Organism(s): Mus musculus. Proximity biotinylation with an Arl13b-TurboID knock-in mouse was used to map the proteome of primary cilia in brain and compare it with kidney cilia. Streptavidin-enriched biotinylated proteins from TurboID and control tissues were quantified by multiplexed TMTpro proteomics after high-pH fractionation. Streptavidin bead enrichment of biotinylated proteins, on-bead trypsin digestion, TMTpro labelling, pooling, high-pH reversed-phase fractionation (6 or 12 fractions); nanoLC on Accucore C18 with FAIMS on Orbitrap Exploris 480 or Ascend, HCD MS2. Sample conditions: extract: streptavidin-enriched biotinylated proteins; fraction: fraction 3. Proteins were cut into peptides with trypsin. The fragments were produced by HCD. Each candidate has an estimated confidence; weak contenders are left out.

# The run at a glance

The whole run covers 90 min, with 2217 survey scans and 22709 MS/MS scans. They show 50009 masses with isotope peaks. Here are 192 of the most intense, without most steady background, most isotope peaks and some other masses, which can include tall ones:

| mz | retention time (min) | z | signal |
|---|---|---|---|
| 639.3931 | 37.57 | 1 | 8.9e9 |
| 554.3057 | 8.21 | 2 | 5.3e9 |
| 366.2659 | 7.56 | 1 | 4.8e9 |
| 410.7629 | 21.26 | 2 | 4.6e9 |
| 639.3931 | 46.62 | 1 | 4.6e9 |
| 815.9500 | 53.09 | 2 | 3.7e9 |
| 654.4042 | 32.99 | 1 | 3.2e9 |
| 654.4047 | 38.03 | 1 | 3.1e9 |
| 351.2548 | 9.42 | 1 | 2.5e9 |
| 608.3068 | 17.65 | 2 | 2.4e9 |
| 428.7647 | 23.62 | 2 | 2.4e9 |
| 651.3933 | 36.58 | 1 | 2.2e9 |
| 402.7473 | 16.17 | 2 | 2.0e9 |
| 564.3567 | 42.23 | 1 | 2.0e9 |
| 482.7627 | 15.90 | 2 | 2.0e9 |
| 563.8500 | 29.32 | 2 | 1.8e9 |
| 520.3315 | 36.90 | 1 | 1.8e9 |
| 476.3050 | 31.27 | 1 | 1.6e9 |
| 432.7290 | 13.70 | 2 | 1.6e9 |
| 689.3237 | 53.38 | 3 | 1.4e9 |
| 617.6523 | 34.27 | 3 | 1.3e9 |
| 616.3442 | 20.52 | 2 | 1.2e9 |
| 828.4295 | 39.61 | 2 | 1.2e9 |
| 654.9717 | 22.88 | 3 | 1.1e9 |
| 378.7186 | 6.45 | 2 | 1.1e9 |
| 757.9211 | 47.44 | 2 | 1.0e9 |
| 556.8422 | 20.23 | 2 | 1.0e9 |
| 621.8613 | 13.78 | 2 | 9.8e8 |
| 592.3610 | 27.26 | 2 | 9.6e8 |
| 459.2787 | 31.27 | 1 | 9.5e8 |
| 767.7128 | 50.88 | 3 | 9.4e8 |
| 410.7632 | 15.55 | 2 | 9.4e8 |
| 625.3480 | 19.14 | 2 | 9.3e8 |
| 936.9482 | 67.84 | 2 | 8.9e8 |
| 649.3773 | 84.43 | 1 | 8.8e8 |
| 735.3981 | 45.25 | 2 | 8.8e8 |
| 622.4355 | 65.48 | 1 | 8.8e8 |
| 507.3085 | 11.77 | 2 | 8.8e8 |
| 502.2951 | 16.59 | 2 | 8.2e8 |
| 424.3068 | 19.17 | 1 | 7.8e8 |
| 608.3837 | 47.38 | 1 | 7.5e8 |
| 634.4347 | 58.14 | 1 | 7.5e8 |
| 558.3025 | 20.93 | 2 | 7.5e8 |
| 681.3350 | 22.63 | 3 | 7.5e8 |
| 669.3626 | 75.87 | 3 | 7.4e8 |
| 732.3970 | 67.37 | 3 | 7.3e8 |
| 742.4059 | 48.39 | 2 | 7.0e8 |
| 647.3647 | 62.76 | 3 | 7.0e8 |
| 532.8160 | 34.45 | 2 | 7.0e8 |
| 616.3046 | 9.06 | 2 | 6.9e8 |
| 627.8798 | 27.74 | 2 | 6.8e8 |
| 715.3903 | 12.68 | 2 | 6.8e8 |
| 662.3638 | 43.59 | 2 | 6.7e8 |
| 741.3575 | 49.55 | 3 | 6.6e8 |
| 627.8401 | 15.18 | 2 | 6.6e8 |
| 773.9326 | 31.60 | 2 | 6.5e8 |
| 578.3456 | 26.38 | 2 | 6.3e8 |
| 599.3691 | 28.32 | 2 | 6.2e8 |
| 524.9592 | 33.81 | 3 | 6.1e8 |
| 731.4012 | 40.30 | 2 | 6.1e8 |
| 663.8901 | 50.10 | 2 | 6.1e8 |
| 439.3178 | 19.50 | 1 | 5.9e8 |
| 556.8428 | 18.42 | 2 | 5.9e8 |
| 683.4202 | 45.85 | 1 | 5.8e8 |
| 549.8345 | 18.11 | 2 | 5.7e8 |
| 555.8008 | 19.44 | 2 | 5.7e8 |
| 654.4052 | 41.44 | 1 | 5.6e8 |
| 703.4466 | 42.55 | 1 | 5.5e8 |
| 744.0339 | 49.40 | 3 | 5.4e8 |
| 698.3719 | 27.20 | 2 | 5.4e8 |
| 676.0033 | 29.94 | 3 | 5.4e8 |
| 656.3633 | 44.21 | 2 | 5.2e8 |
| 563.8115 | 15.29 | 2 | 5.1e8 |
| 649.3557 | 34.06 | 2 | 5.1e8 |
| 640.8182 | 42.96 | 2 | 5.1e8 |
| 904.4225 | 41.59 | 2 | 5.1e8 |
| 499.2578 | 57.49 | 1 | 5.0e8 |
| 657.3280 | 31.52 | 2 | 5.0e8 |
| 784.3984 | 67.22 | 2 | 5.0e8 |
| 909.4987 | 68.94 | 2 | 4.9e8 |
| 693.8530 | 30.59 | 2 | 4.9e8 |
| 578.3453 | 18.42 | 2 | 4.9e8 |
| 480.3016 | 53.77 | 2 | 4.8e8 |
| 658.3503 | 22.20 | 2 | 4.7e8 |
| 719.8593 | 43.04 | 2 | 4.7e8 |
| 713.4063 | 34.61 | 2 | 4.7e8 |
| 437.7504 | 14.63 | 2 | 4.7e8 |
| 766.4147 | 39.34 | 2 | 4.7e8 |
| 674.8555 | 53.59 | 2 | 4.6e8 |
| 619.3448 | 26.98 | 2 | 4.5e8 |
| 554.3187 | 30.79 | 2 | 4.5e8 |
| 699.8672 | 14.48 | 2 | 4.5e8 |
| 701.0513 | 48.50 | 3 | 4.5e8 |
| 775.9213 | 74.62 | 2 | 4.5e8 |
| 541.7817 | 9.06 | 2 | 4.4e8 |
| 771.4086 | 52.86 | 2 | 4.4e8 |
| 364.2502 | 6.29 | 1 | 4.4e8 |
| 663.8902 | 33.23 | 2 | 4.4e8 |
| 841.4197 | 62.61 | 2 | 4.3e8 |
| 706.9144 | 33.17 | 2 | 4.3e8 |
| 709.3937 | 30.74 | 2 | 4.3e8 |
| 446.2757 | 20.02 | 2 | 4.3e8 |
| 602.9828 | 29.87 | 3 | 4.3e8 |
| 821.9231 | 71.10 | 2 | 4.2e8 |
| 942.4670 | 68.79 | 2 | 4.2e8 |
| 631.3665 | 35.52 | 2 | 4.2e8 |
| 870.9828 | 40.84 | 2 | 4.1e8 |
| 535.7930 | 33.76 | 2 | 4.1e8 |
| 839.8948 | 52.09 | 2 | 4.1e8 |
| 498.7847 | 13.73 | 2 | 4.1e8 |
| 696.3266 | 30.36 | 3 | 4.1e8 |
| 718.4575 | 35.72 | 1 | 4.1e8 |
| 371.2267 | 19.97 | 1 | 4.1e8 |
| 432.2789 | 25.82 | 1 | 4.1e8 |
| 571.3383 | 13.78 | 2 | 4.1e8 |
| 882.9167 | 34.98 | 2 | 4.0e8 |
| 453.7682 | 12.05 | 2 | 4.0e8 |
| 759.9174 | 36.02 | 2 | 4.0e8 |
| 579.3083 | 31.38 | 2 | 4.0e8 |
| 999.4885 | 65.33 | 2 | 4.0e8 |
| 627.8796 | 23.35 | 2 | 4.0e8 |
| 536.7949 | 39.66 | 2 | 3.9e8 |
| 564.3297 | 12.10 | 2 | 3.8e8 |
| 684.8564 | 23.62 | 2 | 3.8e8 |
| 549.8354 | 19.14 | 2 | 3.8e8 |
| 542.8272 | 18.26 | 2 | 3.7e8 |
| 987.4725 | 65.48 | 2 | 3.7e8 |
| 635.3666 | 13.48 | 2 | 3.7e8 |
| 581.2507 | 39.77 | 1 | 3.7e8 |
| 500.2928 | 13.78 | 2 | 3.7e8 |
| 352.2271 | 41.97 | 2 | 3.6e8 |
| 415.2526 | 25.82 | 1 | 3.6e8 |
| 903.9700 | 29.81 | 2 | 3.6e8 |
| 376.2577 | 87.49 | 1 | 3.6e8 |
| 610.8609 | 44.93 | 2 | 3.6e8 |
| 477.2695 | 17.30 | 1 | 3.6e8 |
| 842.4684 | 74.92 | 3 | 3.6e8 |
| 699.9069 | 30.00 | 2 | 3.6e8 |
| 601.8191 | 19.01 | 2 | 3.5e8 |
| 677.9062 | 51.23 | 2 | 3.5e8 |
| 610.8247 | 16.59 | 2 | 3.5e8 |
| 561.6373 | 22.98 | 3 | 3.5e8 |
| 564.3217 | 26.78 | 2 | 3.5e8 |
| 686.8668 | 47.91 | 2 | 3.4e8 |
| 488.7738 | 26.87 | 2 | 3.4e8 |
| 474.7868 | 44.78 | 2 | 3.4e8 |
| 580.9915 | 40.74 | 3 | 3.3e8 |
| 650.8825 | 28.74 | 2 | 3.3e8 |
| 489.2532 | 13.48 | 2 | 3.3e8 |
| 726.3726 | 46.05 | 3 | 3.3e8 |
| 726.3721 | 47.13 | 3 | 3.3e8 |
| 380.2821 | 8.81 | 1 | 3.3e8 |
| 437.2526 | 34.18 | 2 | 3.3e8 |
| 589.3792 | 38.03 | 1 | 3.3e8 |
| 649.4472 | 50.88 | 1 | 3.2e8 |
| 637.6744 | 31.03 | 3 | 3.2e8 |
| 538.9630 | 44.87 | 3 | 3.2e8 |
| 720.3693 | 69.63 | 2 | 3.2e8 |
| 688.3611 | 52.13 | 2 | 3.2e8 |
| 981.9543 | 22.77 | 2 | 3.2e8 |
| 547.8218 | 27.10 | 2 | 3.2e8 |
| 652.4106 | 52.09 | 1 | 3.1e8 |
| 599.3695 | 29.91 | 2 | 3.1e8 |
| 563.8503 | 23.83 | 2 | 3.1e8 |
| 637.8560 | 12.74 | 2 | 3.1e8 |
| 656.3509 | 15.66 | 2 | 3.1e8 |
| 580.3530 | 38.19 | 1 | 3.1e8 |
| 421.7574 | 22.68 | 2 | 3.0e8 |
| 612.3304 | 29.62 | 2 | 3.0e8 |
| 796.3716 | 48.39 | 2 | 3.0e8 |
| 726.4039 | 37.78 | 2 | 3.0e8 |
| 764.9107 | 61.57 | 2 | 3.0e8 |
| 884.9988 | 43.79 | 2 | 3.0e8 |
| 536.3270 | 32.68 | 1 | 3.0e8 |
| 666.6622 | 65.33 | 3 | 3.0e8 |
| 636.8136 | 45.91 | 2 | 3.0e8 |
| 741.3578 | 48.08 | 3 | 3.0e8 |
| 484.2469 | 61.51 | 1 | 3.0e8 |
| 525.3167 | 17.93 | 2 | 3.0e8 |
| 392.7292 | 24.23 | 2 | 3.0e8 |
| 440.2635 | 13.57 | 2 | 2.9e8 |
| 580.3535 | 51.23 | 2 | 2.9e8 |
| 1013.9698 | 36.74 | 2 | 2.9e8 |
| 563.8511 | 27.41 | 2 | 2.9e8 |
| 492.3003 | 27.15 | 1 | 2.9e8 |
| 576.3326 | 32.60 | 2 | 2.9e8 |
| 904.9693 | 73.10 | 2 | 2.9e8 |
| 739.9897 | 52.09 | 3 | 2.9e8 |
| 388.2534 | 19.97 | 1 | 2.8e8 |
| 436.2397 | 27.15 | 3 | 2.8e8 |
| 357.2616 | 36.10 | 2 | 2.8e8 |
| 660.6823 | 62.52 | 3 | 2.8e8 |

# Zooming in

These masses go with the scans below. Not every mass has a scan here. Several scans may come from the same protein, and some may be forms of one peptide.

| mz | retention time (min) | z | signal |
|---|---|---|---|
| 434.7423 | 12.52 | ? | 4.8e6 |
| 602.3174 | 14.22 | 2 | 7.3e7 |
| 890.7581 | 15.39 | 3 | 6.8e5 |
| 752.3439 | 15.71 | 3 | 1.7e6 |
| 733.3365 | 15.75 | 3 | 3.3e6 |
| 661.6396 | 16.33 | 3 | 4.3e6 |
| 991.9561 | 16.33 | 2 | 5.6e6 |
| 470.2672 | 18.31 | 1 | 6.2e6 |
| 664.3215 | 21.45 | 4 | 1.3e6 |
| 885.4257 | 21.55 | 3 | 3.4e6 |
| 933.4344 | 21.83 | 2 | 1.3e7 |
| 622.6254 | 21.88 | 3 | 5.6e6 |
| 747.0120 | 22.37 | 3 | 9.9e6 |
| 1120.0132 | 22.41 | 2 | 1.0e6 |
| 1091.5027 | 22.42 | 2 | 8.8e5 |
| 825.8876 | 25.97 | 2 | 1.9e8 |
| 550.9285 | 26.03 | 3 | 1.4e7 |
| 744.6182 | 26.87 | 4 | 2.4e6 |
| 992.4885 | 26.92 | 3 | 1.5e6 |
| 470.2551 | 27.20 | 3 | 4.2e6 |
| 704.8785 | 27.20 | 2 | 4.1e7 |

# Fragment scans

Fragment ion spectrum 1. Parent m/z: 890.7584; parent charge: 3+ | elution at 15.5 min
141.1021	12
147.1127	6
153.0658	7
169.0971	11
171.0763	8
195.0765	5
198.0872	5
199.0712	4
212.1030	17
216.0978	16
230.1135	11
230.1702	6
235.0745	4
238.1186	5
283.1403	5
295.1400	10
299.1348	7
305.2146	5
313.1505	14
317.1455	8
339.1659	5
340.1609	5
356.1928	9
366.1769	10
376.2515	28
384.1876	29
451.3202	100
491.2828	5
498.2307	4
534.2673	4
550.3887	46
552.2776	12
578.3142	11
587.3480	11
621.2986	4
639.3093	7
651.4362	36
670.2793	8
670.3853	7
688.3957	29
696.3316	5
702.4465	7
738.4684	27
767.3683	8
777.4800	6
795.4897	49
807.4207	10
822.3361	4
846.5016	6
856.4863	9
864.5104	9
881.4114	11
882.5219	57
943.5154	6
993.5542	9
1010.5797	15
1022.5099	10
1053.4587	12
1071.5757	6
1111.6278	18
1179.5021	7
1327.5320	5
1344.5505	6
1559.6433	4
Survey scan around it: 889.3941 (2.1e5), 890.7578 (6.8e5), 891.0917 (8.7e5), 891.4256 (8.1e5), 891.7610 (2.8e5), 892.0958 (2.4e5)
Matches:
- APNTPASGANGDGSM(+15.99)SQTQSGSTVK(+304.21) - 0.99
Protein: Protease 1 (P15636, Achromobacter lyticus), a common contaminant
Fragment matches: 141.1021 = a2; 169.0971 = b2; 198.0872 = internal-NT-H2O; 212.1030 = internal-PN; 216.0978 = internal-NT; 230.1135 = internal-QT; 235.0745 = internal-SM(+15.99); 283.1403 = b3; 295.1400 = internal-PNT-H2O; 299.1348 = internal-SQT-H2O; 305.2146 = cleaved tag; 313.1505 = internal-PNT; 317.1455 = internal-SQT; 356.1928 = a4; 366.1769 = b4-H2O; 384.1876 = b4; 451.3202 = y1; 498.2307 = internal-PASGAN; 534.2673 = b6-H2O; 550.3887 = y2; 552.2776 = b6; 621.2986 = b7-H2O; 639.3093 = b7; 651.4362 = y3; 696.3316 = b8; 738.4684 = y4; 767.3683 = b9; 777.4800 = y5-H2O; 795.4897 = y5; 864.5104 = y6-H2O; 881.4114 = b10; 882.5219 = y6; 993.5542 = y7-NH3; 1010.5797 = y7; 1053.4587 = b12; 1111.6278 = y8; 1179.5021 = b14-H2O; 1327.5320 = b15-NH3; 1344.5505 = b15; 1559.6433 = b17

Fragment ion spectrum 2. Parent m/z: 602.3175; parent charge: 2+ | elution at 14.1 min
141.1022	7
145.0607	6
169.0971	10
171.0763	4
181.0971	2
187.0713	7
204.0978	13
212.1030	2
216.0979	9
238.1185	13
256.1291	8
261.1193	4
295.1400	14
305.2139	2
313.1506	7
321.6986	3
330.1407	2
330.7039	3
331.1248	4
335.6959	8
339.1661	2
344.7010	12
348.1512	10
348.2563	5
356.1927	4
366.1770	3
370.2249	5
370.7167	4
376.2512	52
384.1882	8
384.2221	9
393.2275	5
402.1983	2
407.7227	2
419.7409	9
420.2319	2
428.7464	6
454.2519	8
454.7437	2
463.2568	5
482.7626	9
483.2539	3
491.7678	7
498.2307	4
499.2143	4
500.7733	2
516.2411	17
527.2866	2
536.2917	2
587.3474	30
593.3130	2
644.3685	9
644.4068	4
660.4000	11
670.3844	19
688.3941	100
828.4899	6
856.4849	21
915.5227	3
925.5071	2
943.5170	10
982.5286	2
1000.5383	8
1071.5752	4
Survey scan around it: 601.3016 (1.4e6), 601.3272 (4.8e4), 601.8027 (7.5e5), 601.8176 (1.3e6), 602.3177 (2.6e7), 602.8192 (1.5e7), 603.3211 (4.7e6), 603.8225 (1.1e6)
Matches:
- (+304.21)-APNTPASGAN - 0.99
Protein: Protease 1 (P15636, Achromobacter lyticus), a common contaminant
Fragment matches: 141.1022 = internal-PA-CO; 145.0607 = internal-SG; 169.0971 = internal-PA; 187.0713 = y2-NH3; 204.0978 = y2; 212.1030 = internal-PN; 216.0979 = internal-NT; 238.1185 = internal-PAS-H2O; 256.1291 = internal-PAS; 261.1193 = y3; 295.1400 = internal-PNT-H2O; 305.2139 = cleaved tag; 313.1506 = internal-PNT; 330.1407 = y4-H2O; 331.1248 = y4-NH3; 348.1512 = y4; 348.2563 = a1; 376.2512 = b1; 384.1882 = internal-NTPA; 498.2307 = y6-H2O; 499.2143 = y6-NH3; 516.2411 = y6; 587.3474 = b3; 593.3130 = p-H2O²⁺; 660.4000 = a4; 670.3844 = b4-H2O; 688.3941 = b4; 828.4899 = a6; 856.4849 = b6; 915.5227 = a7; 925.5071 = b7-H2O; 943.5170 = b7; 982.5286 = b8-H2O; 1000.5383 = b8; 1071.5752 = b9

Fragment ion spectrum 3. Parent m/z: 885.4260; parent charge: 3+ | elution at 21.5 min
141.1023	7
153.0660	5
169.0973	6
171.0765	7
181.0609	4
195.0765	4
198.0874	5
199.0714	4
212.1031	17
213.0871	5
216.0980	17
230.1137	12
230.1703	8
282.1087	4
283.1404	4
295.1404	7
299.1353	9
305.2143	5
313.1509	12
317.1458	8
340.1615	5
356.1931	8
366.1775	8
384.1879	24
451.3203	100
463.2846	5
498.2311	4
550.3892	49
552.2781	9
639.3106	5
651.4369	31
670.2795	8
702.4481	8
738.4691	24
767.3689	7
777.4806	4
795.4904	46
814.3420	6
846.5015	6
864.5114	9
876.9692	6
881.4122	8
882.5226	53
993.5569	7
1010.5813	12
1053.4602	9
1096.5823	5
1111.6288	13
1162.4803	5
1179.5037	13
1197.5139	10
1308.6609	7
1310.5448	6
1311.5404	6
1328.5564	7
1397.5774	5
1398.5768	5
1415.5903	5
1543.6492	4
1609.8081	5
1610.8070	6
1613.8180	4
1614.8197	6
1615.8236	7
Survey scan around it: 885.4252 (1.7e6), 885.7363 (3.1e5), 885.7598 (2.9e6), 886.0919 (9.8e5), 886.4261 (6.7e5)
Compared with scan 1, this peptide measures about 16.00 Da lighter. Recurring here: scan 1's y1, y2, y3, y4, y5, y6, y7 and y8. Moved by the same mass: scan 1's b15 to 1328.5564, b17 to 1543.6492.
Matches:
- APNTPASGANGDGSMSQTQSGSTVK(+304.21) - 0.99
Protein: Protease 1 (P15636, Achromobacter lyticus), a common contaminant
Fragment matches: 141.1023 = a2; 169.0973 = b2; 198.0874 = internal-NT-H2O; 212.1031 = internal-PN; 216.0980 = internal-NT; 230.1137 = internal-QT; 283.1404 = b3; 295.1404 = internal-PNT-H2O; 299.1353 = internal-SQT-H2O; 305.2143 = cleaved tag; 313.1509 = internal-PNT; 317.1458 = internal-SQT; 356.1931 = a4; 366.1775 = b4-H2O; 384.1879 = b4; 451.3203 = y1; 498.2311 = internal-PASGAN; 550.3892 = y2; 552.2781 = b6; 639.3106 = b7; 651.4369 = y3; 738.4691 = y4; 767.3689 = b9; 777.4806 = y5-H2O; 795.4904 = y5; 864.5114 = y6-H2O; 881.4122 = b10; 882.5226 = y6; 993.5569 = y7-NH3; 1010.5813 = y7; 1053.4602 = b12; 1111.6288 = y8; 1179.5037 = b14-H2O; 1197.5139 = b14; 1310.5448 = b15-H2O; 1311.5404 = b15-NH3; 1328.5564 = b15; 1397.5774 = b16-H2O; 1398.5768 = b16-H2O iso1; 1415.5903 = b16; 1543.6492 = b17

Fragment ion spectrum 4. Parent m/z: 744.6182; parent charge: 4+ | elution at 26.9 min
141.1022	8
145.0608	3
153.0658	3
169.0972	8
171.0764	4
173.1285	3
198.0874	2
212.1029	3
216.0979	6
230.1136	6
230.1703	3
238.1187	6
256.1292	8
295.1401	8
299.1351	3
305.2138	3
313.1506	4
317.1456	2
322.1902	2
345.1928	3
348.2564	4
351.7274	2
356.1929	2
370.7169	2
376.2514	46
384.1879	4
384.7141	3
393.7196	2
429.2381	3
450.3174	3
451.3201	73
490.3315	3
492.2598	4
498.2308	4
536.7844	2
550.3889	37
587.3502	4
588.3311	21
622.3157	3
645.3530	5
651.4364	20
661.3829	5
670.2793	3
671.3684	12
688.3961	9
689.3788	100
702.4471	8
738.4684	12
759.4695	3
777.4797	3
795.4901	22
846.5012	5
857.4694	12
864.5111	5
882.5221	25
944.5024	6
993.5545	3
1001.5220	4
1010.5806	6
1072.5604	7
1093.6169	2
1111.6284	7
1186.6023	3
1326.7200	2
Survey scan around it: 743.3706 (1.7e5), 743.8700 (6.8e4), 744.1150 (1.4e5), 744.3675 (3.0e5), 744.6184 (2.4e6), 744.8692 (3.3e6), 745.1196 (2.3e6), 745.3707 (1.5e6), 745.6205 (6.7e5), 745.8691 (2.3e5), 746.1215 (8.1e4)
Compared with scan 1, this peptide measures about 305.19 Da heavier. Recurring here: scan 1's y1, y2, y3, y4, y5, y6, y7 and y8. Moved by the same mass: that scan's b3 to 588.3311, b4 to 689.3788, b6 to 857.4694, b7 to 944.5024, b8 to 1001.5220.
Matches:
- (+304.21)-APN(+0.98)TPASGANGDGSM(+15.99)SQTQSGSTVK(+304.21) - 0.95
Protein: Protease 1 (P15636, Achromobacter lyticus), a common contaminant
Fragment matches: 141.1022 = internal-PA-CO; 145.0608 = internal-SG; 169.0972 = internal-PA; 198.0874 = internal-SQ-H2O; 212.1029 = internal-QT-H2O; 216.0979 = internal-SQ; 230.1136 = internal-QT; 238.1187 = internal-PAS-H2O; 256.1292 = internal-PAS; 299.1351 = internal-SQT-H2O; 305.2138 = cleaved tag; 313.1506 = internal-PASG; 317.1456 = internal-SQT; 348.2564 = a1; 376.2514 = b1; 384.1879 = internal-PASGA; 451.3201 = y1; 498.2308 = internal-PASGAN; 550.3889 = y2; 588.3311 = b3; 651.4364 = y3; 661.3829 = a4; 671.3684 = b4-H2O; 689.3788 = b4; 738.4684 = y4; 777.4797 = y5-H2O; 795.4901 = y5; 857.4694 = b6; 864.5111 = y6-H2O; 882.5221 = y6; 944.5024 = b7; 993.5545 = y7-NH3; 1001.5220 = b8; 1010.5806 = y7; 1072.5604 = b9; 1093.6169 = y8-H2O; 1111.6284 = y8; 1186.6023 = b10; 1326.7200 = y10

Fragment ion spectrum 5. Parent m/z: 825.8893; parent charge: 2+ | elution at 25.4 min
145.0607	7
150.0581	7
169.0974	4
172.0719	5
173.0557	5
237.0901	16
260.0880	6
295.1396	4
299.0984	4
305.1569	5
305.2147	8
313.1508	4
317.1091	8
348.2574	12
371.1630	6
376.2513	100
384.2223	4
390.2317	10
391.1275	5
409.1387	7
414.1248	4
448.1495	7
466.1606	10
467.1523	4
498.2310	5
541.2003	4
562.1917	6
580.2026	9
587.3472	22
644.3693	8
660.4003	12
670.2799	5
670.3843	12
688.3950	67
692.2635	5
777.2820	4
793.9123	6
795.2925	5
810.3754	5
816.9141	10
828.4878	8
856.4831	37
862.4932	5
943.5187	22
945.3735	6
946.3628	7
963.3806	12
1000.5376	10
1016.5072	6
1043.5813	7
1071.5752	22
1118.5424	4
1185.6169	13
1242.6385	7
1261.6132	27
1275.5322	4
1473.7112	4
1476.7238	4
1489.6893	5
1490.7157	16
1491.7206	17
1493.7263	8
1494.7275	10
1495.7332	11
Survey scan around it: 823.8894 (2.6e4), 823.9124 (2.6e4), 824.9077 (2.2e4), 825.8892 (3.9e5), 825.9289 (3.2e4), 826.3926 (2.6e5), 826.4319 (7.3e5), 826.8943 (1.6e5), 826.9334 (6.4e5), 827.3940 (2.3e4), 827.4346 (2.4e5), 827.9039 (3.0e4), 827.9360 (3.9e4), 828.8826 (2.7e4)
Against scan 2, this peptide measures about 447.14 Da heavier. Recurring here: that scan's b1, b3, b4, b6, b7, b8 and b9. Moved by the same mass: scan 2's y4 to 795.2925 (y9 here), y6 to 963.3806 (y11 here).
Matches:
- (+304.21)-APNTPASGANGDGSM - 0.99
Protein: Protease 1 (P15636, Achromobacter lyticus), a common contaminant
Fragment matches: 145.0607 = internal-SG; 150.0581 = y1; 169.0974 = internal-PA; 172.0719 = internal-NG; 173.0557 = internal-GD; 237.0901 = y2; 260.0880 = internal-DGS; 295.1396 = internal-PNT-H2O; 305.2147 = cleaved tag; 313.1508 = internal-PNT; 317.1091 = internal-GDGS; 348.2574 = a1; 376.2513 = b1; 391.1275 = y4-H2O; 409.1387 = y4; 448.1495 = y5-H2O; 466.1606 = y5; 498.2310 = internal-PASGAN; 562.1917 = y6-H2O; 580.2026 = y6; 587.3472 = b3; 660.4003 = a4; 670.3843 = b4-H2O; 688.3950 = b4; 777.2820 = y9-H2O; 795.2925 = y9; 828.4878 = a6; 856.4831 = b6; 943.5187 = b7; 945.3735 = y11-H2O; 946.3628 = y11-NH3; 963.3806 = y11; 1000.5376 = b8; 1043.5813 = a9; 1071.5752 = b9; 1185.6169 = b10; 1242.6385 = b11; 1275.5322 = y14

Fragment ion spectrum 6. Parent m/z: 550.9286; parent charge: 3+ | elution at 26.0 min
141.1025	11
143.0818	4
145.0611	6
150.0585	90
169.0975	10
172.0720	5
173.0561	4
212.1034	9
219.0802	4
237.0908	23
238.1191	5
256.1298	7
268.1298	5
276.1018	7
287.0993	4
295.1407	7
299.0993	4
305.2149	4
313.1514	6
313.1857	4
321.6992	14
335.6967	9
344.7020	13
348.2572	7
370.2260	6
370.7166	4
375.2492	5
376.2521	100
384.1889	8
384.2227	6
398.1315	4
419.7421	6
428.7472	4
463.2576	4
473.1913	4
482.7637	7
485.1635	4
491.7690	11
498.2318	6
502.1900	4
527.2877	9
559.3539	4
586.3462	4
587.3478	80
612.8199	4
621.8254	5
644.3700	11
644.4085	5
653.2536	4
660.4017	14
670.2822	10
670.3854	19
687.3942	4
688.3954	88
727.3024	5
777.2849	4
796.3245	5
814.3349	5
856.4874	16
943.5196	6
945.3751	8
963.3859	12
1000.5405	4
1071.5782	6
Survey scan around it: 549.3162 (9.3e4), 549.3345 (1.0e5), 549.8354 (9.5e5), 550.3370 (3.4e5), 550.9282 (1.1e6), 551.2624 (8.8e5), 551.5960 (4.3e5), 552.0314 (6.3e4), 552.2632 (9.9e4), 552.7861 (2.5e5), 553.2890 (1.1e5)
The same neutral mass as scan 5, in a different charge state. Shared peaks include scan 5's b4, b6, b7, b8, b9, y1, y2 and y11.
Matches:
- (+304.21)-APNTPASGANGDGSM - 0.99
Protein: Protease 1 (P15636, Achromobacter lyticus), a common contaminant
Fragment matches: 141.1025 = internal-PA-CO; 145.0611 = internal-SG; 150.0585 = y1; 169.0975 = internal-PA; 172.0720 = internal-NG; 173.0561 = internal-GD; 212.1034 = internal-PN; 219.0802 = y2-H2O; 237.0908 = y2; 238.1191 = internal-PAS-H2O; 256.1298 = internal-PAS; 276.1018 = y3-H2O; 287.0993 = internal-NGD; 295.1407 = internal-PNT-H2O; 305.2149 = cleaved tag; 313.1514 = internal-PNT; 348.2572 = a1; 376.2521 = b1; 384.1889 = internal-NTPA; 498.2318 = internal-PASGAN; 559.3539 = a3; 587.3478 = b3; 660.4017 = a4; 670.3854 = b4-H2O; 688.3954 = b4; 777.2849 = y9-H2O; 856.4874 = b6; 943.5196 = b7; 945.3751 = y11-H2O; 963.3859 = y11; 1000.5405 = b8; 1071.5782 = b9

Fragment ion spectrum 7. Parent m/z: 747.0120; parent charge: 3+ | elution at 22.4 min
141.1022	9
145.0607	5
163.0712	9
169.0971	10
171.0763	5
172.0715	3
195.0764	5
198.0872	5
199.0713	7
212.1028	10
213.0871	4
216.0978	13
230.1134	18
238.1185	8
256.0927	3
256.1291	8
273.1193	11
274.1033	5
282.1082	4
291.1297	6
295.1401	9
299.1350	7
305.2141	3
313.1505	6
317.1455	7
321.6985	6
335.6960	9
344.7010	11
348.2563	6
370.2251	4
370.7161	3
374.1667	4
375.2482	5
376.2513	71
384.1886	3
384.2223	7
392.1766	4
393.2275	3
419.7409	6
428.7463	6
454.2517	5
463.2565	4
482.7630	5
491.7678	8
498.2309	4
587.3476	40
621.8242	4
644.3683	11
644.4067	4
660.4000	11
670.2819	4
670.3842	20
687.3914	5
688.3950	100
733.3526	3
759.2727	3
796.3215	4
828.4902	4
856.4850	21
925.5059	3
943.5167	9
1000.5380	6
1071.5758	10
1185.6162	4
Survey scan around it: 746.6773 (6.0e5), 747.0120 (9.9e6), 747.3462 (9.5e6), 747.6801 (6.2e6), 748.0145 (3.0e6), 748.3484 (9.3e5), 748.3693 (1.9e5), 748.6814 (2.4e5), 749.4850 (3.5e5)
Relative to scan 5, the neutral mass is about 588.25 Da heavier. The peaks in common include scan 5's b1, b3, b4, b6, b7, b8, b9 and b10.
Matches:
- (+304.21)-APNTPASGANGDGSMSQTQSG - 0.99
Protein: Protease 1 (P15636, Achromobacter lyticus), a common contaminant
Fragment matches: 141.1022 = internal-PA-CO; 145.0607 = y2-H2O; 163.0712 = y2; 169.0971 = internal-PA; 172.0715 = internal-NG; 198.0872 = internal-NT-H2O; 212.1028 = internal-PN; 216.0978 = internal-NT; 230.1134 = internal-QT; 238.1185 = internal-PAS-H2O; 256.1291 = internal-PAS; 273.1193 = y3-H2O; 274.1033 = y3-NH3; 291.1297 = y3; 295.1401 = internal-PNT-H2O; 299.1350 = internal-SQT-H2O; 305.2141 = cleaved tag; 313.1505 = internal-PNT; 317.1455 = internal-SQT; 348.2563 = a1; 374.1667 = y4-H2O; 376.2513 = b1; 384.1886 = internal-NTPA; 392.1766 = y4; 498.2309 = internal-PASGAN; 587.3476 = b3; 660.4000 = a4; 670.3842 = b4-H2O; 688.3950 = b4; 828.4902 = a6; 856.4850 = b6; 925.5059 = b7-H2O; 943.5167 = b7; 1000.5380 = b8; 1071.5758 = b9; 1185.6162 = b10

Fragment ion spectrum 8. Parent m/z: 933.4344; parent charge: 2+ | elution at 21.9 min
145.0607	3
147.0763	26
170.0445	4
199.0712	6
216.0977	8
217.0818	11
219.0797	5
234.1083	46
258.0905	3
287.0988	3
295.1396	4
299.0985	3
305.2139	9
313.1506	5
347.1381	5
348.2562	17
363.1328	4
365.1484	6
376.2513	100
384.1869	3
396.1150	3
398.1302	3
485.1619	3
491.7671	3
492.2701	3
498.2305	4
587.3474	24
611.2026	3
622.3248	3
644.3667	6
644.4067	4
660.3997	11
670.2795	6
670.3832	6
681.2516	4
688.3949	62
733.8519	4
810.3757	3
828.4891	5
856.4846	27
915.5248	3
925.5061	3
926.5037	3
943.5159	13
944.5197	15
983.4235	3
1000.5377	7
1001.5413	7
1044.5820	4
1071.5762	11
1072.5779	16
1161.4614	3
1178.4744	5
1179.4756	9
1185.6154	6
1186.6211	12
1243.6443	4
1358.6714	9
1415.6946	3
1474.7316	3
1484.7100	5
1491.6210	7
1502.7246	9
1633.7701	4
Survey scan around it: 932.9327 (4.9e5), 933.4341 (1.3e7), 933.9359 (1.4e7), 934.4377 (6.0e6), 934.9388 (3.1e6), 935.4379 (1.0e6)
Compared with scan 5, this peptide measures about 215.09 Da heavier. Shared peaks include that scan's b1, b3, b4, b6, b7, b8, b9 and b10. Moved by the same mass: scan 5's y1 to 365.1484 (y3 here), y5 to 681.2516 (y7 here), y11 to 1178.4744 (y13 here).
Matches:
- (+304.21)-APNTPASGANGDGSMSQ - 0.99
Protein: Protease 1 (P15636, Achromobacter lyticus), a common contaminant
Fragment matches: 145.0607 = internal-SG; 147.0763 = y1; 216.0977 = y2-H2O; 217.0818 = y2-NH3; 219.0797 = internal-SM; 234.1083 = y2; 287.0988 = internal-NGD; 295.1396 = internal-PNT-H2O; 305.2139 = cleaved tag; 313.1506 = internal-PNT; 347.1381 = y3-H2O; 348.2562 = a1; 363.1328 = internal-GSMS; 365.1484 = y3; 376.2513 = b1; 384.1869 = internal-NTPA; 498.2305 = internal-PASGAN; 587.3474 = b3; 660.3997 = a4; 670.3832 = b4-H2O; 681.2516 = y7; 688.3949 = b4; 828.4891 = a6; 856.4846 = b6; 915.5248 = a7; 925.5061 = b7-H2O; 926.5037 = b7-H2O iso1; 943.5159 = b7; 944.5197 = b7 iso1; 1000.5377 = b8; 1001.5413 = b8 iso1; 1071.5762 = b9; 1178.4744 = y13; 1185.6154 = b10

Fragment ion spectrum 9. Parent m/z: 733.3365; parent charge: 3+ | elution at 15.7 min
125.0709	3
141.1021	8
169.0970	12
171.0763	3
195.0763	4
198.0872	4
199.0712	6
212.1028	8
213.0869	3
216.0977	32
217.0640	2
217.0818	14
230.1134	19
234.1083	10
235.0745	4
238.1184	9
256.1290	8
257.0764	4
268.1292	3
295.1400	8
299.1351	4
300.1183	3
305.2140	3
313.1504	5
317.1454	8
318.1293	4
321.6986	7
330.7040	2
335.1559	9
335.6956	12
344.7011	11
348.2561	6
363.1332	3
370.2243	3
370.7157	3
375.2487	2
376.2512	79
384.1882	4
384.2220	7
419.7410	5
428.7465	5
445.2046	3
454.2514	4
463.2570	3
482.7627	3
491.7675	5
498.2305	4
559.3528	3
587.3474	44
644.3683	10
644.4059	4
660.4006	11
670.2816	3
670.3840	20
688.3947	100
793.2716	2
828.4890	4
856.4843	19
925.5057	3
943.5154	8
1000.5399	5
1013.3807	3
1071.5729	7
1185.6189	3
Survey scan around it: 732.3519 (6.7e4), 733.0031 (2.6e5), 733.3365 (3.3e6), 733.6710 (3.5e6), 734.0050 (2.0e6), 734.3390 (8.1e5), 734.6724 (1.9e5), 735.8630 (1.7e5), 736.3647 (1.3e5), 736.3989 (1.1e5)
Compared with scan 7, the neutral mass is about 41.03 Da lighter. Shared peaks include that scan's b1, b3, b4, b6, b7, b8, b9 and b10.
Matches:
- (+304.21)-APNTPASGANGDGSM(+15.99)SQTQS - 0.99
Protein: Protease 1 (P15636, Achromobacter lyticus), a common contaminant
Fragment matches: 141.1021 = internal-PA-CO; 169.0970 = internal-PA; 212.1028 = internal-PN; 216.0977 = y2-H2O; 217.0640 = internal-SM(+15.99)-H2O; 217.0818 = y2-NH3; 230.1134 = internal-QT; 234.1083 = y2; 235.0745 = internal-SM(+15.99); 238.1184 = internal-PAS-H2O; 256.1290 = internal-PAS; 295.1400 = internal-PNT-H2O; 305.2140 = cleaved tag; 313.1504 = internal-PNT; 317.1454 = y3-H2O; 318.1293 = y3-NH3; 335.1559 = y3; 348.2561 = a1; 363.1332 = internal-M(+15.99)SQ; 376.2512 = b1; 384.1882 = internal-NTPA; 445.2046 = y4-H2O; 498.2305 = internal-PASGAN; 559.3528 = a3; 587.3474 = b3; 660.4006 = a4; 670.3840 = b4-H2O; 688.3947 = b4; 828.4890 = a6; 856.4843 = b6; 925.5057 = b7-H2O; 943.5154 = b7; 1000.5399 = b8; 1013.3807 = y10; 1071.5729 = b9; 1185.6189 = b10

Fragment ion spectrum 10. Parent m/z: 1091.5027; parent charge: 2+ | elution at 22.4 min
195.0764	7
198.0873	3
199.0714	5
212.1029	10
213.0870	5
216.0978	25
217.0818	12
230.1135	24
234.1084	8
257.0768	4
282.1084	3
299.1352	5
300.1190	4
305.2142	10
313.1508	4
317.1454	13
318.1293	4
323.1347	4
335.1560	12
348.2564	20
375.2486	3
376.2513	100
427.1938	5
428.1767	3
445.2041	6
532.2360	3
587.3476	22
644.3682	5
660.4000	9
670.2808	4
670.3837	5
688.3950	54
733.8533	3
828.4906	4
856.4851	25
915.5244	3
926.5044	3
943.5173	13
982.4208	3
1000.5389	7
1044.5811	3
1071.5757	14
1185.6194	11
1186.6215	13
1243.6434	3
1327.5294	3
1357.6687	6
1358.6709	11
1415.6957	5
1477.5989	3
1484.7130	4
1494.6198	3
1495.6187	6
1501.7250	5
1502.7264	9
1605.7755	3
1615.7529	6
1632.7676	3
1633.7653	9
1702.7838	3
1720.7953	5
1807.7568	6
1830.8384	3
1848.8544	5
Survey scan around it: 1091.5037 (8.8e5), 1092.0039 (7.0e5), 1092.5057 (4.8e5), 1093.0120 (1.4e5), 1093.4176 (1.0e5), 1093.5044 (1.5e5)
Relative to scan 9, this peptide measures about 16.00 Da lighter. Recurring here: that scan's b4, b6, b7, b8, b9, b10, y2 and y3.
Matches:
- (+304.21)-APNTPASGANGDGSMSQTQS - 0.99
Protein: Protease 1 (P15636, Achromobacter lyticus), a common contaminant
Fragment matches: 212.1029 = internal-PN; 216.0978 = y2-H2O; 217.0818 = y2-NH3; 230.1135 = internal-QT; 234.1084 = y2; 305.2142 = cleaved tag; 313.1508 = internal-PNT; 317.1454 = y3-H2O; 318.1293 = y3-NH3; 335.1560 = y3; 348.2564 = a1; 376.2513 = b1; 445.2041 = y4-H2O; 532.2360 = y5-H2O; 587.3476 = b3; 660.4000 = a4; 670.3837 = b4-H2O; 688.3950 = b4; 828.4906 = a6; 856.4851 = b6; 915.5244 = a7; 943.5173 = b7; 1000.5389 = b8; 1071.5757 = b9; 1185.6194 = b10; 1186.6215 = b10 iso1; 1357.6687 = b12; 1477.5989 = y16-NH3; 1494.6198 = y16; 1501.7250 = b14; 1632.7676 = b15; 1830.8384 = b17-NH3

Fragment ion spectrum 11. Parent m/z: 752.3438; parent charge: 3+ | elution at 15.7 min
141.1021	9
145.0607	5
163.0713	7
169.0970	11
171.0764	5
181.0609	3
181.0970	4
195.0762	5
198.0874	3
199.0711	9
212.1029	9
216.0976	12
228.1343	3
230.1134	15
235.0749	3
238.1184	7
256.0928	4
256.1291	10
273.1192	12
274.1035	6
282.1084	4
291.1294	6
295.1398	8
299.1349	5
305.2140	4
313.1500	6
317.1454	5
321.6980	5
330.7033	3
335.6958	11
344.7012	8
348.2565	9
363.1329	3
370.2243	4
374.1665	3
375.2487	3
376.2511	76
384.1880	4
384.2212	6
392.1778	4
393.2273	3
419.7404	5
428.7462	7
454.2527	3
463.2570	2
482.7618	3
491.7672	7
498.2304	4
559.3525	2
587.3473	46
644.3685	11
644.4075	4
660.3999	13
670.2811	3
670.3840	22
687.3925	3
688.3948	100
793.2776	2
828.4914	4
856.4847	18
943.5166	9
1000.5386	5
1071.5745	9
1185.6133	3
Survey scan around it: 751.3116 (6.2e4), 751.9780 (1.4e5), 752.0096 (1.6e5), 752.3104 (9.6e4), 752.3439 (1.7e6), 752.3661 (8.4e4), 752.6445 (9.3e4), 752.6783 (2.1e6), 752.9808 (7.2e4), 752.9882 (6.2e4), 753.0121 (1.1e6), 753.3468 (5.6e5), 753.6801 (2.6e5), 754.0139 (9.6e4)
Relative to scan 7, the neutral mass is about 16.00 Da heavier. Recurring here: that scan's b6, b7, b8, b9, b10, y2, y3 and y4.
Matches:
- (+304.21)-APNTPASGANGDGSM(+15.99)SQTQSG - 0.99
Protein: Protease 1 (P15636, Achromobacter lyticus), a common contaminant
Fragment matches: 141.1021 = internal-PA-CO; 145.0607 = y2-H2O; 163.0713 = y2; 169.0970 = internal-PA; 198.0874 = internal-NT-H2O; 212.1029 = internal-PN; 216.0976 = internal-NT; 230.1134 = internal-QT; 235.0749 = internal-SM(+15.99); 238.1184 = internal-PAS-H2O; 256.1291 = internal-PAS; 273.1192 = y3-H2O; 274.1035 = y3-NH3; 291.1294 = y3; 295.1398 = internal-PNT-H2O; 299.1349 = internal-SQT-H2O; 305.2140 = cleaved tag; 313.1500 = internal-PNT; 317.1454 = internal-SQT; 348.2565 = a1; 363.1329 = internal-M(+15.99)SQ; 374.1665 = y4-H2O; 376.2511 = b1; 384.1880 = internal-NTPA; 392.1778 = y4; 498.2304 = internal-PASGAN; 559.3525 = a3; 587.3473 = b3; 660.3999 = a4; 670.3840 = b4-H2O; 688.3948 = b4; 828.4914 = a6; 856.4847 = b6; 943.5166 = b7; 1000.5386 = b8; 1071.5745 = b9; 1185.6133 = b10

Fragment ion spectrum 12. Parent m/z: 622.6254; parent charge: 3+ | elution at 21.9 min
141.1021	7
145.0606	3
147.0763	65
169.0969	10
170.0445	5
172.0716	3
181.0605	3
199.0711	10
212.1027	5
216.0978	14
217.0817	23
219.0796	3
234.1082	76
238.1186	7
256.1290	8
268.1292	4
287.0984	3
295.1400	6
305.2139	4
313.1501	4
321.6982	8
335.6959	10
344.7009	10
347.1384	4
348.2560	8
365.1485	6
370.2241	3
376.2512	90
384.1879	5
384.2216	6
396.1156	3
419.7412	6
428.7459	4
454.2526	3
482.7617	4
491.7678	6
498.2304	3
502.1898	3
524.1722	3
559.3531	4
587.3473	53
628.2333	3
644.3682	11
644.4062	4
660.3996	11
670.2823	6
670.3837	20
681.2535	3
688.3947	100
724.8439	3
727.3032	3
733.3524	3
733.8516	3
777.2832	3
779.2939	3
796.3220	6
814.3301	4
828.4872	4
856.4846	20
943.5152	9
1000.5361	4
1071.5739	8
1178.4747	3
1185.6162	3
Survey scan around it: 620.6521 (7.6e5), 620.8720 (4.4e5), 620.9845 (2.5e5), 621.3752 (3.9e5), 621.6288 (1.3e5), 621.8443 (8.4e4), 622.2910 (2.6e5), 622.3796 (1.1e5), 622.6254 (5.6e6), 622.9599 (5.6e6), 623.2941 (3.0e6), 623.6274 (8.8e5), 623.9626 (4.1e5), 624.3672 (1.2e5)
Same neutral mass as scan 8, at another charge and at about the same time. Recurring here: that scan's b8, b9, b10, y1, y2, y3, y7 and y13.
Matches:
- (+304.21)-APNTPASGANGDGSMSQ - 0.99
Protein: Protease 1 (P15636, Achromobacter lyticus), a common contaminant
Fragment matches: 141.1021 = internal-PA-CO; 145.0606 = internal-SG; 147.0763 = y1; 169.0969 = internal-PA; 172.0716 = internal-NG; 212.1027 = internal-PN; 216.0978 = y2-H2O; 217.0817 = y2-NH3; 219.0796 = internal-SM; 234.1082 = y2; 238.1186 = internal-PAS-H2O; 256.1290 = internal-PAS; 287.0984 = internal-NGD; 295.1400 = internal-PNT-H2O; 305.2139 = cleaved tag; 313.1501 = internal-PNT; 347.1384 = y3-H2O; 348.2560 = a1; 365.1485 = y3; 376.2512 = b1; 384.1879 = internal-NTPA; 498.2304 = internal-PASGAN; 559.3531 = a3; 587.3473 = b3; 660.3996 = a4; 670.3837 = b4-H2O; 681.2535 = y7; 688.3947 = b4; 777.2832 = y8-H2O; 828.4872 = a6; 856.4846 = b6; 943.5152 = b7; 1000.5361 = b8; 1071.5739 = b9; 1178.4747 = y13; 1185.6162 = b10

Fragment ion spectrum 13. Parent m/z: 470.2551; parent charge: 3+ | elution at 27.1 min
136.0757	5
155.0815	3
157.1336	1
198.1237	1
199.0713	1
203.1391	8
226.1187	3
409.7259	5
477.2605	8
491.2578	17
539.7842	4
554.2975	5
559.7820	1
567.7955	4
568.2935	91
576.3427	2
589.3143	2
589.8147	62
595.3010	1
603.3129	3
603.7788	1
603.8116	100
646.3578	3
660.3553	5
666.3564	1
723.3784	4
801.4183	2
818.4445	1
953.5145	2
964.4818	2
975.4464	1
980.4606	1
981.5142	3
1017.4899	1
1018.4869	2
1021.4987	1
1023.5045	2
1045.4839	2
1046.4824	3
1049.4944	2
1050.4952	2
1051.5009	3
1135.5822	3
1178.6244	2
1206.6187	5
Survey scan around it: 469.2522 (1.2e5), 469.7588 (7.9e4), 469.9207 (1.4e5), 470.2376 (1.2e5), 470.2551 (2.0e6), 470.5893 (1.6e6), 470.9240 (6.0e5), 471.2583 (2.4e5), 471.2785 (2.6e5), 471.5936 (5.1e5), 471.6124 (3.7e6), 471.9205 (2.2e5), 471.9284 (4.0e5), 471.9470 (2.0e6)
Matches:
- (+304.21)-RDQNYPGAIA - 0.99
Protein: Protease 1 (P15636, Achromobacter lyticus), a common contaminant
Fragment matches: 136.0757 = imm. Y; 155.0815 = internal-PG; 203.1391 = y2; 226.1187 = internal-PGA; 409.7259 = b4²⁺; 491.2578 = b5²⁺; 539.7842 = b6²⁺; 559.7820 = b7-NH3²⁺; 568.2935 = b7²⁺; 576.3427 = b2; 595.3010 = b8-NH3²⁺; 603.8116 = b8²⁺; 660.3553 = b9²⁺; 801.4183 = b4-NH3; 818.4445 = b4; 953.5145 = a5; 964.4818 = b5-NH3; 981.5142 = b5; 1135.5822 = b7; 1178.6244 = a8; 1206.6187 = b8

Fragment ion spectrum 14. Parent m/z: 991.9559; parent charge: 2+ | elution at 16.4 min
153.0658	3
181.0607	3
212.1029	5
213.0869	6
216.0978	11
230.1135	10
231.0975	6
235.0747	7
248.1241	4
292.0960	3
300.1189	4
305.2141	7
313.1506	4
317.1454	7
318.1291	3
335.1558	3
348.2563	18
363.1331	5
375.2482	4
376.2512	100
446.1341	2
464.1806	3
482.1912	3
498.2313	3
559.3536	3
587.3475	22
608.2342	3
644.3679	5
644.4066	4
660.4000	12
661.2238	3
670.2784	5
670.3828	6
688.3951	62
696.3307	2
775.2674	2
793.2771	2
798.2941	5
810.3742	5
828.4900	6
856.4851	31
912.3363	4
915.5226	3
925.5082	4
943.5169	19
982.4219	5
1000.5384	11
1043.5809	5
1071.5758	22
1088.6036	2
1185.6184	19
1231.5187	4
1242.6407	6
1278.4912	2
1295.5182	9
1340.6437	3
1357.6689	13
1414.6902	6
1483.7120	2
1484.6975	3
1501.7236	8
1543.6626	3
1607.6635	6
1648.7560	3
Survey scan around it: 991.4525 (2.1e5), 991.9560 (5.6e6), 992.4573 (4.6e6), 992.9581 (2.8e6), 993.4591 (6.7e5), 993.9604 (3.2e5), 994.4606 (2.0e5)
Compared with scan 9, this peptide measures about 215.09 Da lighter. Recurring here: that scan's b1, b3, b4, b6, b7, b8, b9 and b10. Shifted by that mass: that scan's y10 to 798.2941 (y8 here).
Matches:
- (+304.21)-APNTPASGANGDGSM(+15.99)SQT - 0.99
Protein: Protease 1 (P15636, Achromobacter lyticus), a common contaminant
Fragment matches: 212.1029 = internal-PN; 216.0978 = internal-NT; 230.1135 = y2-H2O; 231.0975 = y2-NH3; 235.0747 = internal-SM(+15.99); 248.1241 = y2; 292.0960 = internal-GSM(+15.99); 305.2141 = cleaved tag; 313.1506 = internal-PNT; 317.1454 = y3-H2O; 318.1291 = y3-NH3; 335.1558 = y3; 348.2563 = a1; 363.1331 = internal-M(+15.99)SQ; 376.2512 = b1; 464.1806 = y4-H2O; 482.1912 = y4; 498.2313 = internal-PASGAN; 559.3536 = a3; 587.3475 = b3; 608.2342 = y6-H2O; 660.4000 = a4; 670.3828 = b4-H2O; 688.3951 = b4; 798.2941 = y8; 828.4900 = a6; 856.4851 = b6; 912.3363 = y9; 915.5226 = a7; 925.5082 = b7-H2O; 943.5169 = b7; 1000.5384 = b8; 1043.5809 = a9; 1071.5758 = b9; 1185.6184 = b10; 1231.5187 = y14-CH4SO; 1242.6407 = b11; 1278.4912 = y14-NH3; 1295.5182 = y14; 1340.6437 = b12-NH3; 1357.6689 = b12; 1414.6902 = b13; 1483.7120 = b14-H2O; 1484.6975 = b14-NH3; 1501.7236 = b14; 1543.6626 = y17-CH4SO; 1607.6635 = y17; 1648.7560 = b15

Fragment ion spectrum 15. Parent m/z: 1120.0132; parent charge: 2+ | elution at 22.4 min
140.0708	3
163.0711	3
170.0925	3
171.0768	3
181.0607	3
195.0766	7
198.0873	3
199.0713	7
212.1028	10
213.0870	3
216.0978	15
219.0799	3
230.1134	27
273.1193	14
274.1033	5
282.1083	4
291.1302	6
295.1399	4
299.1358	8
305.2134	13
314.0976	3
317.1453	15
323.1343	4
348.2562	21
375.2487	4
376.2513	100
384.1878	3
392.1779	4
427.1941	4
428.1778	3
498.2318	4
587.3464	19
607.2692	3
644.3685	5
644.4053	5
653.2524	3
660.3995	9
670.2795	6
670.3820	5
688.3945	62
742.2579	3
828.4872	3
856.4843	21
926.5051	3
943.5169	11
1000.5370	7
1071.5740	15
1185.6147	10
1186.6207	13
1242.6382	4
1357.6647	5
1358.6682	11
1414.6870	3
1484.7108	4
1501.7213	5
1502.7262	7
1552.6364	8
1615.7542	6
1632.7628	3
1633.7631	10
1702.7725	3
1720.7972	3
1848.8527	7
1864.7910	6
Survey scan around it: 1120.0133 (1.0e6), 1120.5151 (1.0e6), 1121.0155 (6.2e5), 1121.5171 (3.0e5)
The same neutral mass as scan 7, at another charge and at about the same time. The peaks in common include that scan's b6, b7, b8, b9, b10, y2, y3 and y4.
Matches:
- (+304.21)-APNTPASGANGDGSMSQTQSG - 0.99
Protein: Protease 1 (P15636, Achromobacter lyticus), a common contaminant
Fragment matches: 163.0711 = y2; 198.0873 = internal-NT-H2O; 212.1028 = internal-PN; 216.0978 = internal-NT; 219.0799 = internal-SM; 230.1134 = internal-QT; 273.1193 = y3-H2O; 274.1033 = y3-NH3; 291.1302 = y3; 299.1358 = internal-SQT-H2O; 305.2134 = cleaved tag; 317.1453 = internal-SQT; 348.2562 = a1; 376.2513 = b1; 384.1878 = internal-NTPA; 392.1779 = y4; 498.2318 = internal-PASGAN; 587.3464 = b3; 607.2692 = y6; 660.3995 = a4; 670.3820 = b4-H2O; 688.3945 = b4; 828.4872 = a6; 856.4843 = b6; 943.5169 = b7; 1000.5370 = b8; 1071.5740 = b9; 1185.6147 = b10; 1186.6207 = b10 iso1; 1242.6382 = b11; 1357.6647 = b12; 1414.6870 = b13; 1501.7213 = b14; 1502.7262 = b14 iso1; 1632.7628 = b15; 1702.7725 = b16-NH3

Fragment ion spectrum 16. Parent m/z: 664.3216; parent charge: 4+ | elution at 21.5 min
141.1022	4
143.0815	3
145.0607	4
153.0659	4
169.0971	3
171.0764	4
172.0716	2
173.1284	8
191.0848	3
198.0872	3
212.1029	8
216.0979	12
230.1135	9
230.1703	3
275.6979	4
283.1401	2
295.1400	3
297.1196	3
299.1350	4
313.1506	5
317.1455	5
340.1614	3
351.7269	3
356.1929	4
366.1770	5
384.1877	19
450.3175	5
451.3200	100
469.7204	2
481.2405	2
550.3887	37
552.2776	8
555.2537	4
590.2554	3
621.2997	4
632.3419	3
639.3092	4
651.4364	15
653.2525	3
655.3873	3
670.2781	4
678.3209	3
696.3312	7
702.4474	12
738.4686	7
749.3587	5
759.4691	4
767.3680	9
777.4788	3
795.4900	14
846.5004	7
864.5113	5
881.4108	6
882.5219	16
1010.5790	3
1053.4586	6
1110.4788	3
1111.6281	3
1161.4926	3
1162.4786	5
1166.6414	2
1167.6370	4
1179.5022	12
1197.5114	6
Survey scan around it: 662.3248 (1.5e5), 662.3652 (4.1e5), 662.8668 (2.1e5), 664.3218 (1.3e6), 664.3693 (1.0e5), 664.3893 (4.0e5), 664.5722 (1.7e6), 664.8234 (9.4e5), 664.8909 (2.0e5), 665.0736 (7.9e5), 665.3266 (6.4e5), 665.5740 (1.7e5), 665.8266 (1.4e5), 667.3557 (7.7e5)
Same neutral mass as scan 3, at another charge and at about the same time. Recurring here: scan 3's y1, y2, y3, y4, y5, y6, y7 and y8.
Matches:
- APNTPASGANGDGSMSQTQSGSTVK(+304.21) - 0.99
Protein: Protease 1 (P15636, Achromobacter lyticus), a common contaminant
Fragment matches: 141.1022 = a2; 145.0607 = internal-SG; 169.0971 = b2; 172.0716 = internal-NG; 198.0872 = internal-NT-H2O; 212.1029 = internal-PN; 216.0979 = internal-NT; 230.1135 = internal-QT; 275.6979 = y2²⁺; 283.1401 = b3; 295.1400 = internal-PNT-H2O; 299.1350 = internal-SQT-H2O; 313.1506 = internal-PNT; 317.1455 = internal-SQT; 356.1929 = a4; 366.1770 = b4-H2O; 384.1877 = b4; 451.3200 = y1; 481.2405 = b5; 550.3887 = y2; 552.2776 = b6; 621.2997 = b7-H2O; 639.3092 = b7; 651.4364 = y3; 678.3209 = b8-H2O; 696.3312 = b8; 738.4686 = y4; 749.3587 = b9-H2O; 767.3680 = b9; 777.4788 = y5-H2O; 795.4900 = y5; 864.5113 = y6-H2O; 881.4108 = b10; 882.5219 = y6; 1010.5790 = y7; 1053.4586 = b12; 1110.4788 = b13; 1111.6281 = y8; 1179.5022 = b14-H2O; 1197.5114 = b14

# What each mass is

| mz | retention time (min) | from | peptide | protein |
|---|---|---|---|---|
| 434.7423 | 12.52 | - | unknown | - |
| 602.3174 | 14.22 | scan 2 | (+304.21)-APNTPASGAN | Protease 1 (P15636) of Achromobacter lyticus, a contaminant |
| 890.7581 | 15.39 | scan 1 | APNTPASGANGDGSM(+15.99)SQTQSGSTVK(+304.21) | Protease 1 (P15636) of Achromobacter lyticus, a contaminant |
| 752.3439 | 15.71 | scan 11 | (+304.21)-APNTPASGANGDGSM(+15.99)SQTQSG | Protease 1 (P15636) of Achromobacter lyticus, a contaminant |
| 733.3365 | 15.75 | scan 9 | (+304.21)-APNTPASGANGDGSM(+15.99)SQTQS | Protease 1 (P15636) of Achromobacter lyticus, a contaminant |
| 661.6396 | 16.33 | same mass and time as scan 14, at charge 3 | (+304.21)-APNTPASGANGDGSM(+15.99)SQT | Protease 1 (P15636) of Achromobacter lyticus, a contaminant |
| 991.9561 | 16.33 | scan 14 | (+304.21)-APNTPASGANGDGSM(+15.99)SQT | Protease 1 (P15636) of Achromobacter lyticus, a contaminant |
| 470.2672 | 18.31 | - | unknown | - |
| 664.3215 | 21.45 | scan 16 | APNTPASGANGDGSMSQTQSGSTVK(+304.21) | Protease 1 (P15636) of Achromobacter lyticus, a contaminant |
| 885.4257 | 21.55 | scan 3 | APNTPASGANGDGSMSQTQSGSTVK(+304.21) | Protease 1 (P15636) of Achromobacter lyticus, a contaminant |
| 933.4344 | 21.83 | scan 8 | (+304.21)-APNTPASGANGDGSMSQ | Protease 1 (P15636) of Achromobacter lyticus, a contaminant |
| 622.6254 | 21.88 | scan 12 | (+304.21)-APNTPASGANGDGSMSQ | Protease 1 (P15636) of Achromobacter lyticus, a contaminant |
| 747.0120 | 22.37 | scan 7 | (+304.21)-APNTPASGANGDGSMSQTQSG | Protease 1 (P15636) of Achromobacter lyticus, a contaminant |
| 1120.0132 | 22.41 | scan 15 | (+304.21)-APNTPASGANGDGSMSQTQSG | Protease 1 (P15636) of Achromobacter lyticus, a contaminant |
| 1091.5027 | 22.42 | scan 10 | (+304.21)-APNTPASGANGDGSMSQTQS | Protease 1 (P15636) of Achromobacter lyticus, a contaminant |
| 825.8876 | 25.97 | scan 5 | (+304.21)-APNTPASGANGDGSM | Protease 1 (P15636) of Achromobacter lyticus, a contaminant |
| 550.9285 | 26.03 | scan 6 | (+304.21)-APNTPASGANGDGSM | Protease 1 (P15636) of Achromobacter lyticus, a contaminant |
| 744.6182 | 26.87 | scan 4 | (+304.21)-APN(+0.98)TPASGANGDGSM(+15.99)SQTQSGSTVK(+304.21) | Protease 1 (P15636) of Achromobacter lyticus, a contaminant |
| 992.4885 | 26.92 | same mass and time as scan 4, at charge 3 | (+304.21)-APN(+0.98)TPASGANGDGSM(+15.99)SQTQSGSTVK(+304.21) | Protease 1 (P15636) of Achromobacter lyticus, a contaminant |
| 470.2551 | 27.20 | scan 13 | (+304.21)-RDQNYPGAIA | Protease 1 (P15636) of Achromobacter lyticus, a contaminant |
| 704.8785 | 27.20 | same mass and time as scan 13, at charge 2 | (+304.21)-RDQNYPGAIA | Protease 1 (P15636) of Achromobacter lyticus, a contaminant |

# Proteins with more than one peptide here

- Scans 1, 2, 3, 4, 5, 6, 7, 8, 9, 10, 11, 12, 13, 14, 15 and 16: 8 peptides of Protease 1 (P15636, Achromobacter lyticus), a common contaminant. These scans cover residues 287-311 and 342-351 of its 653 residues.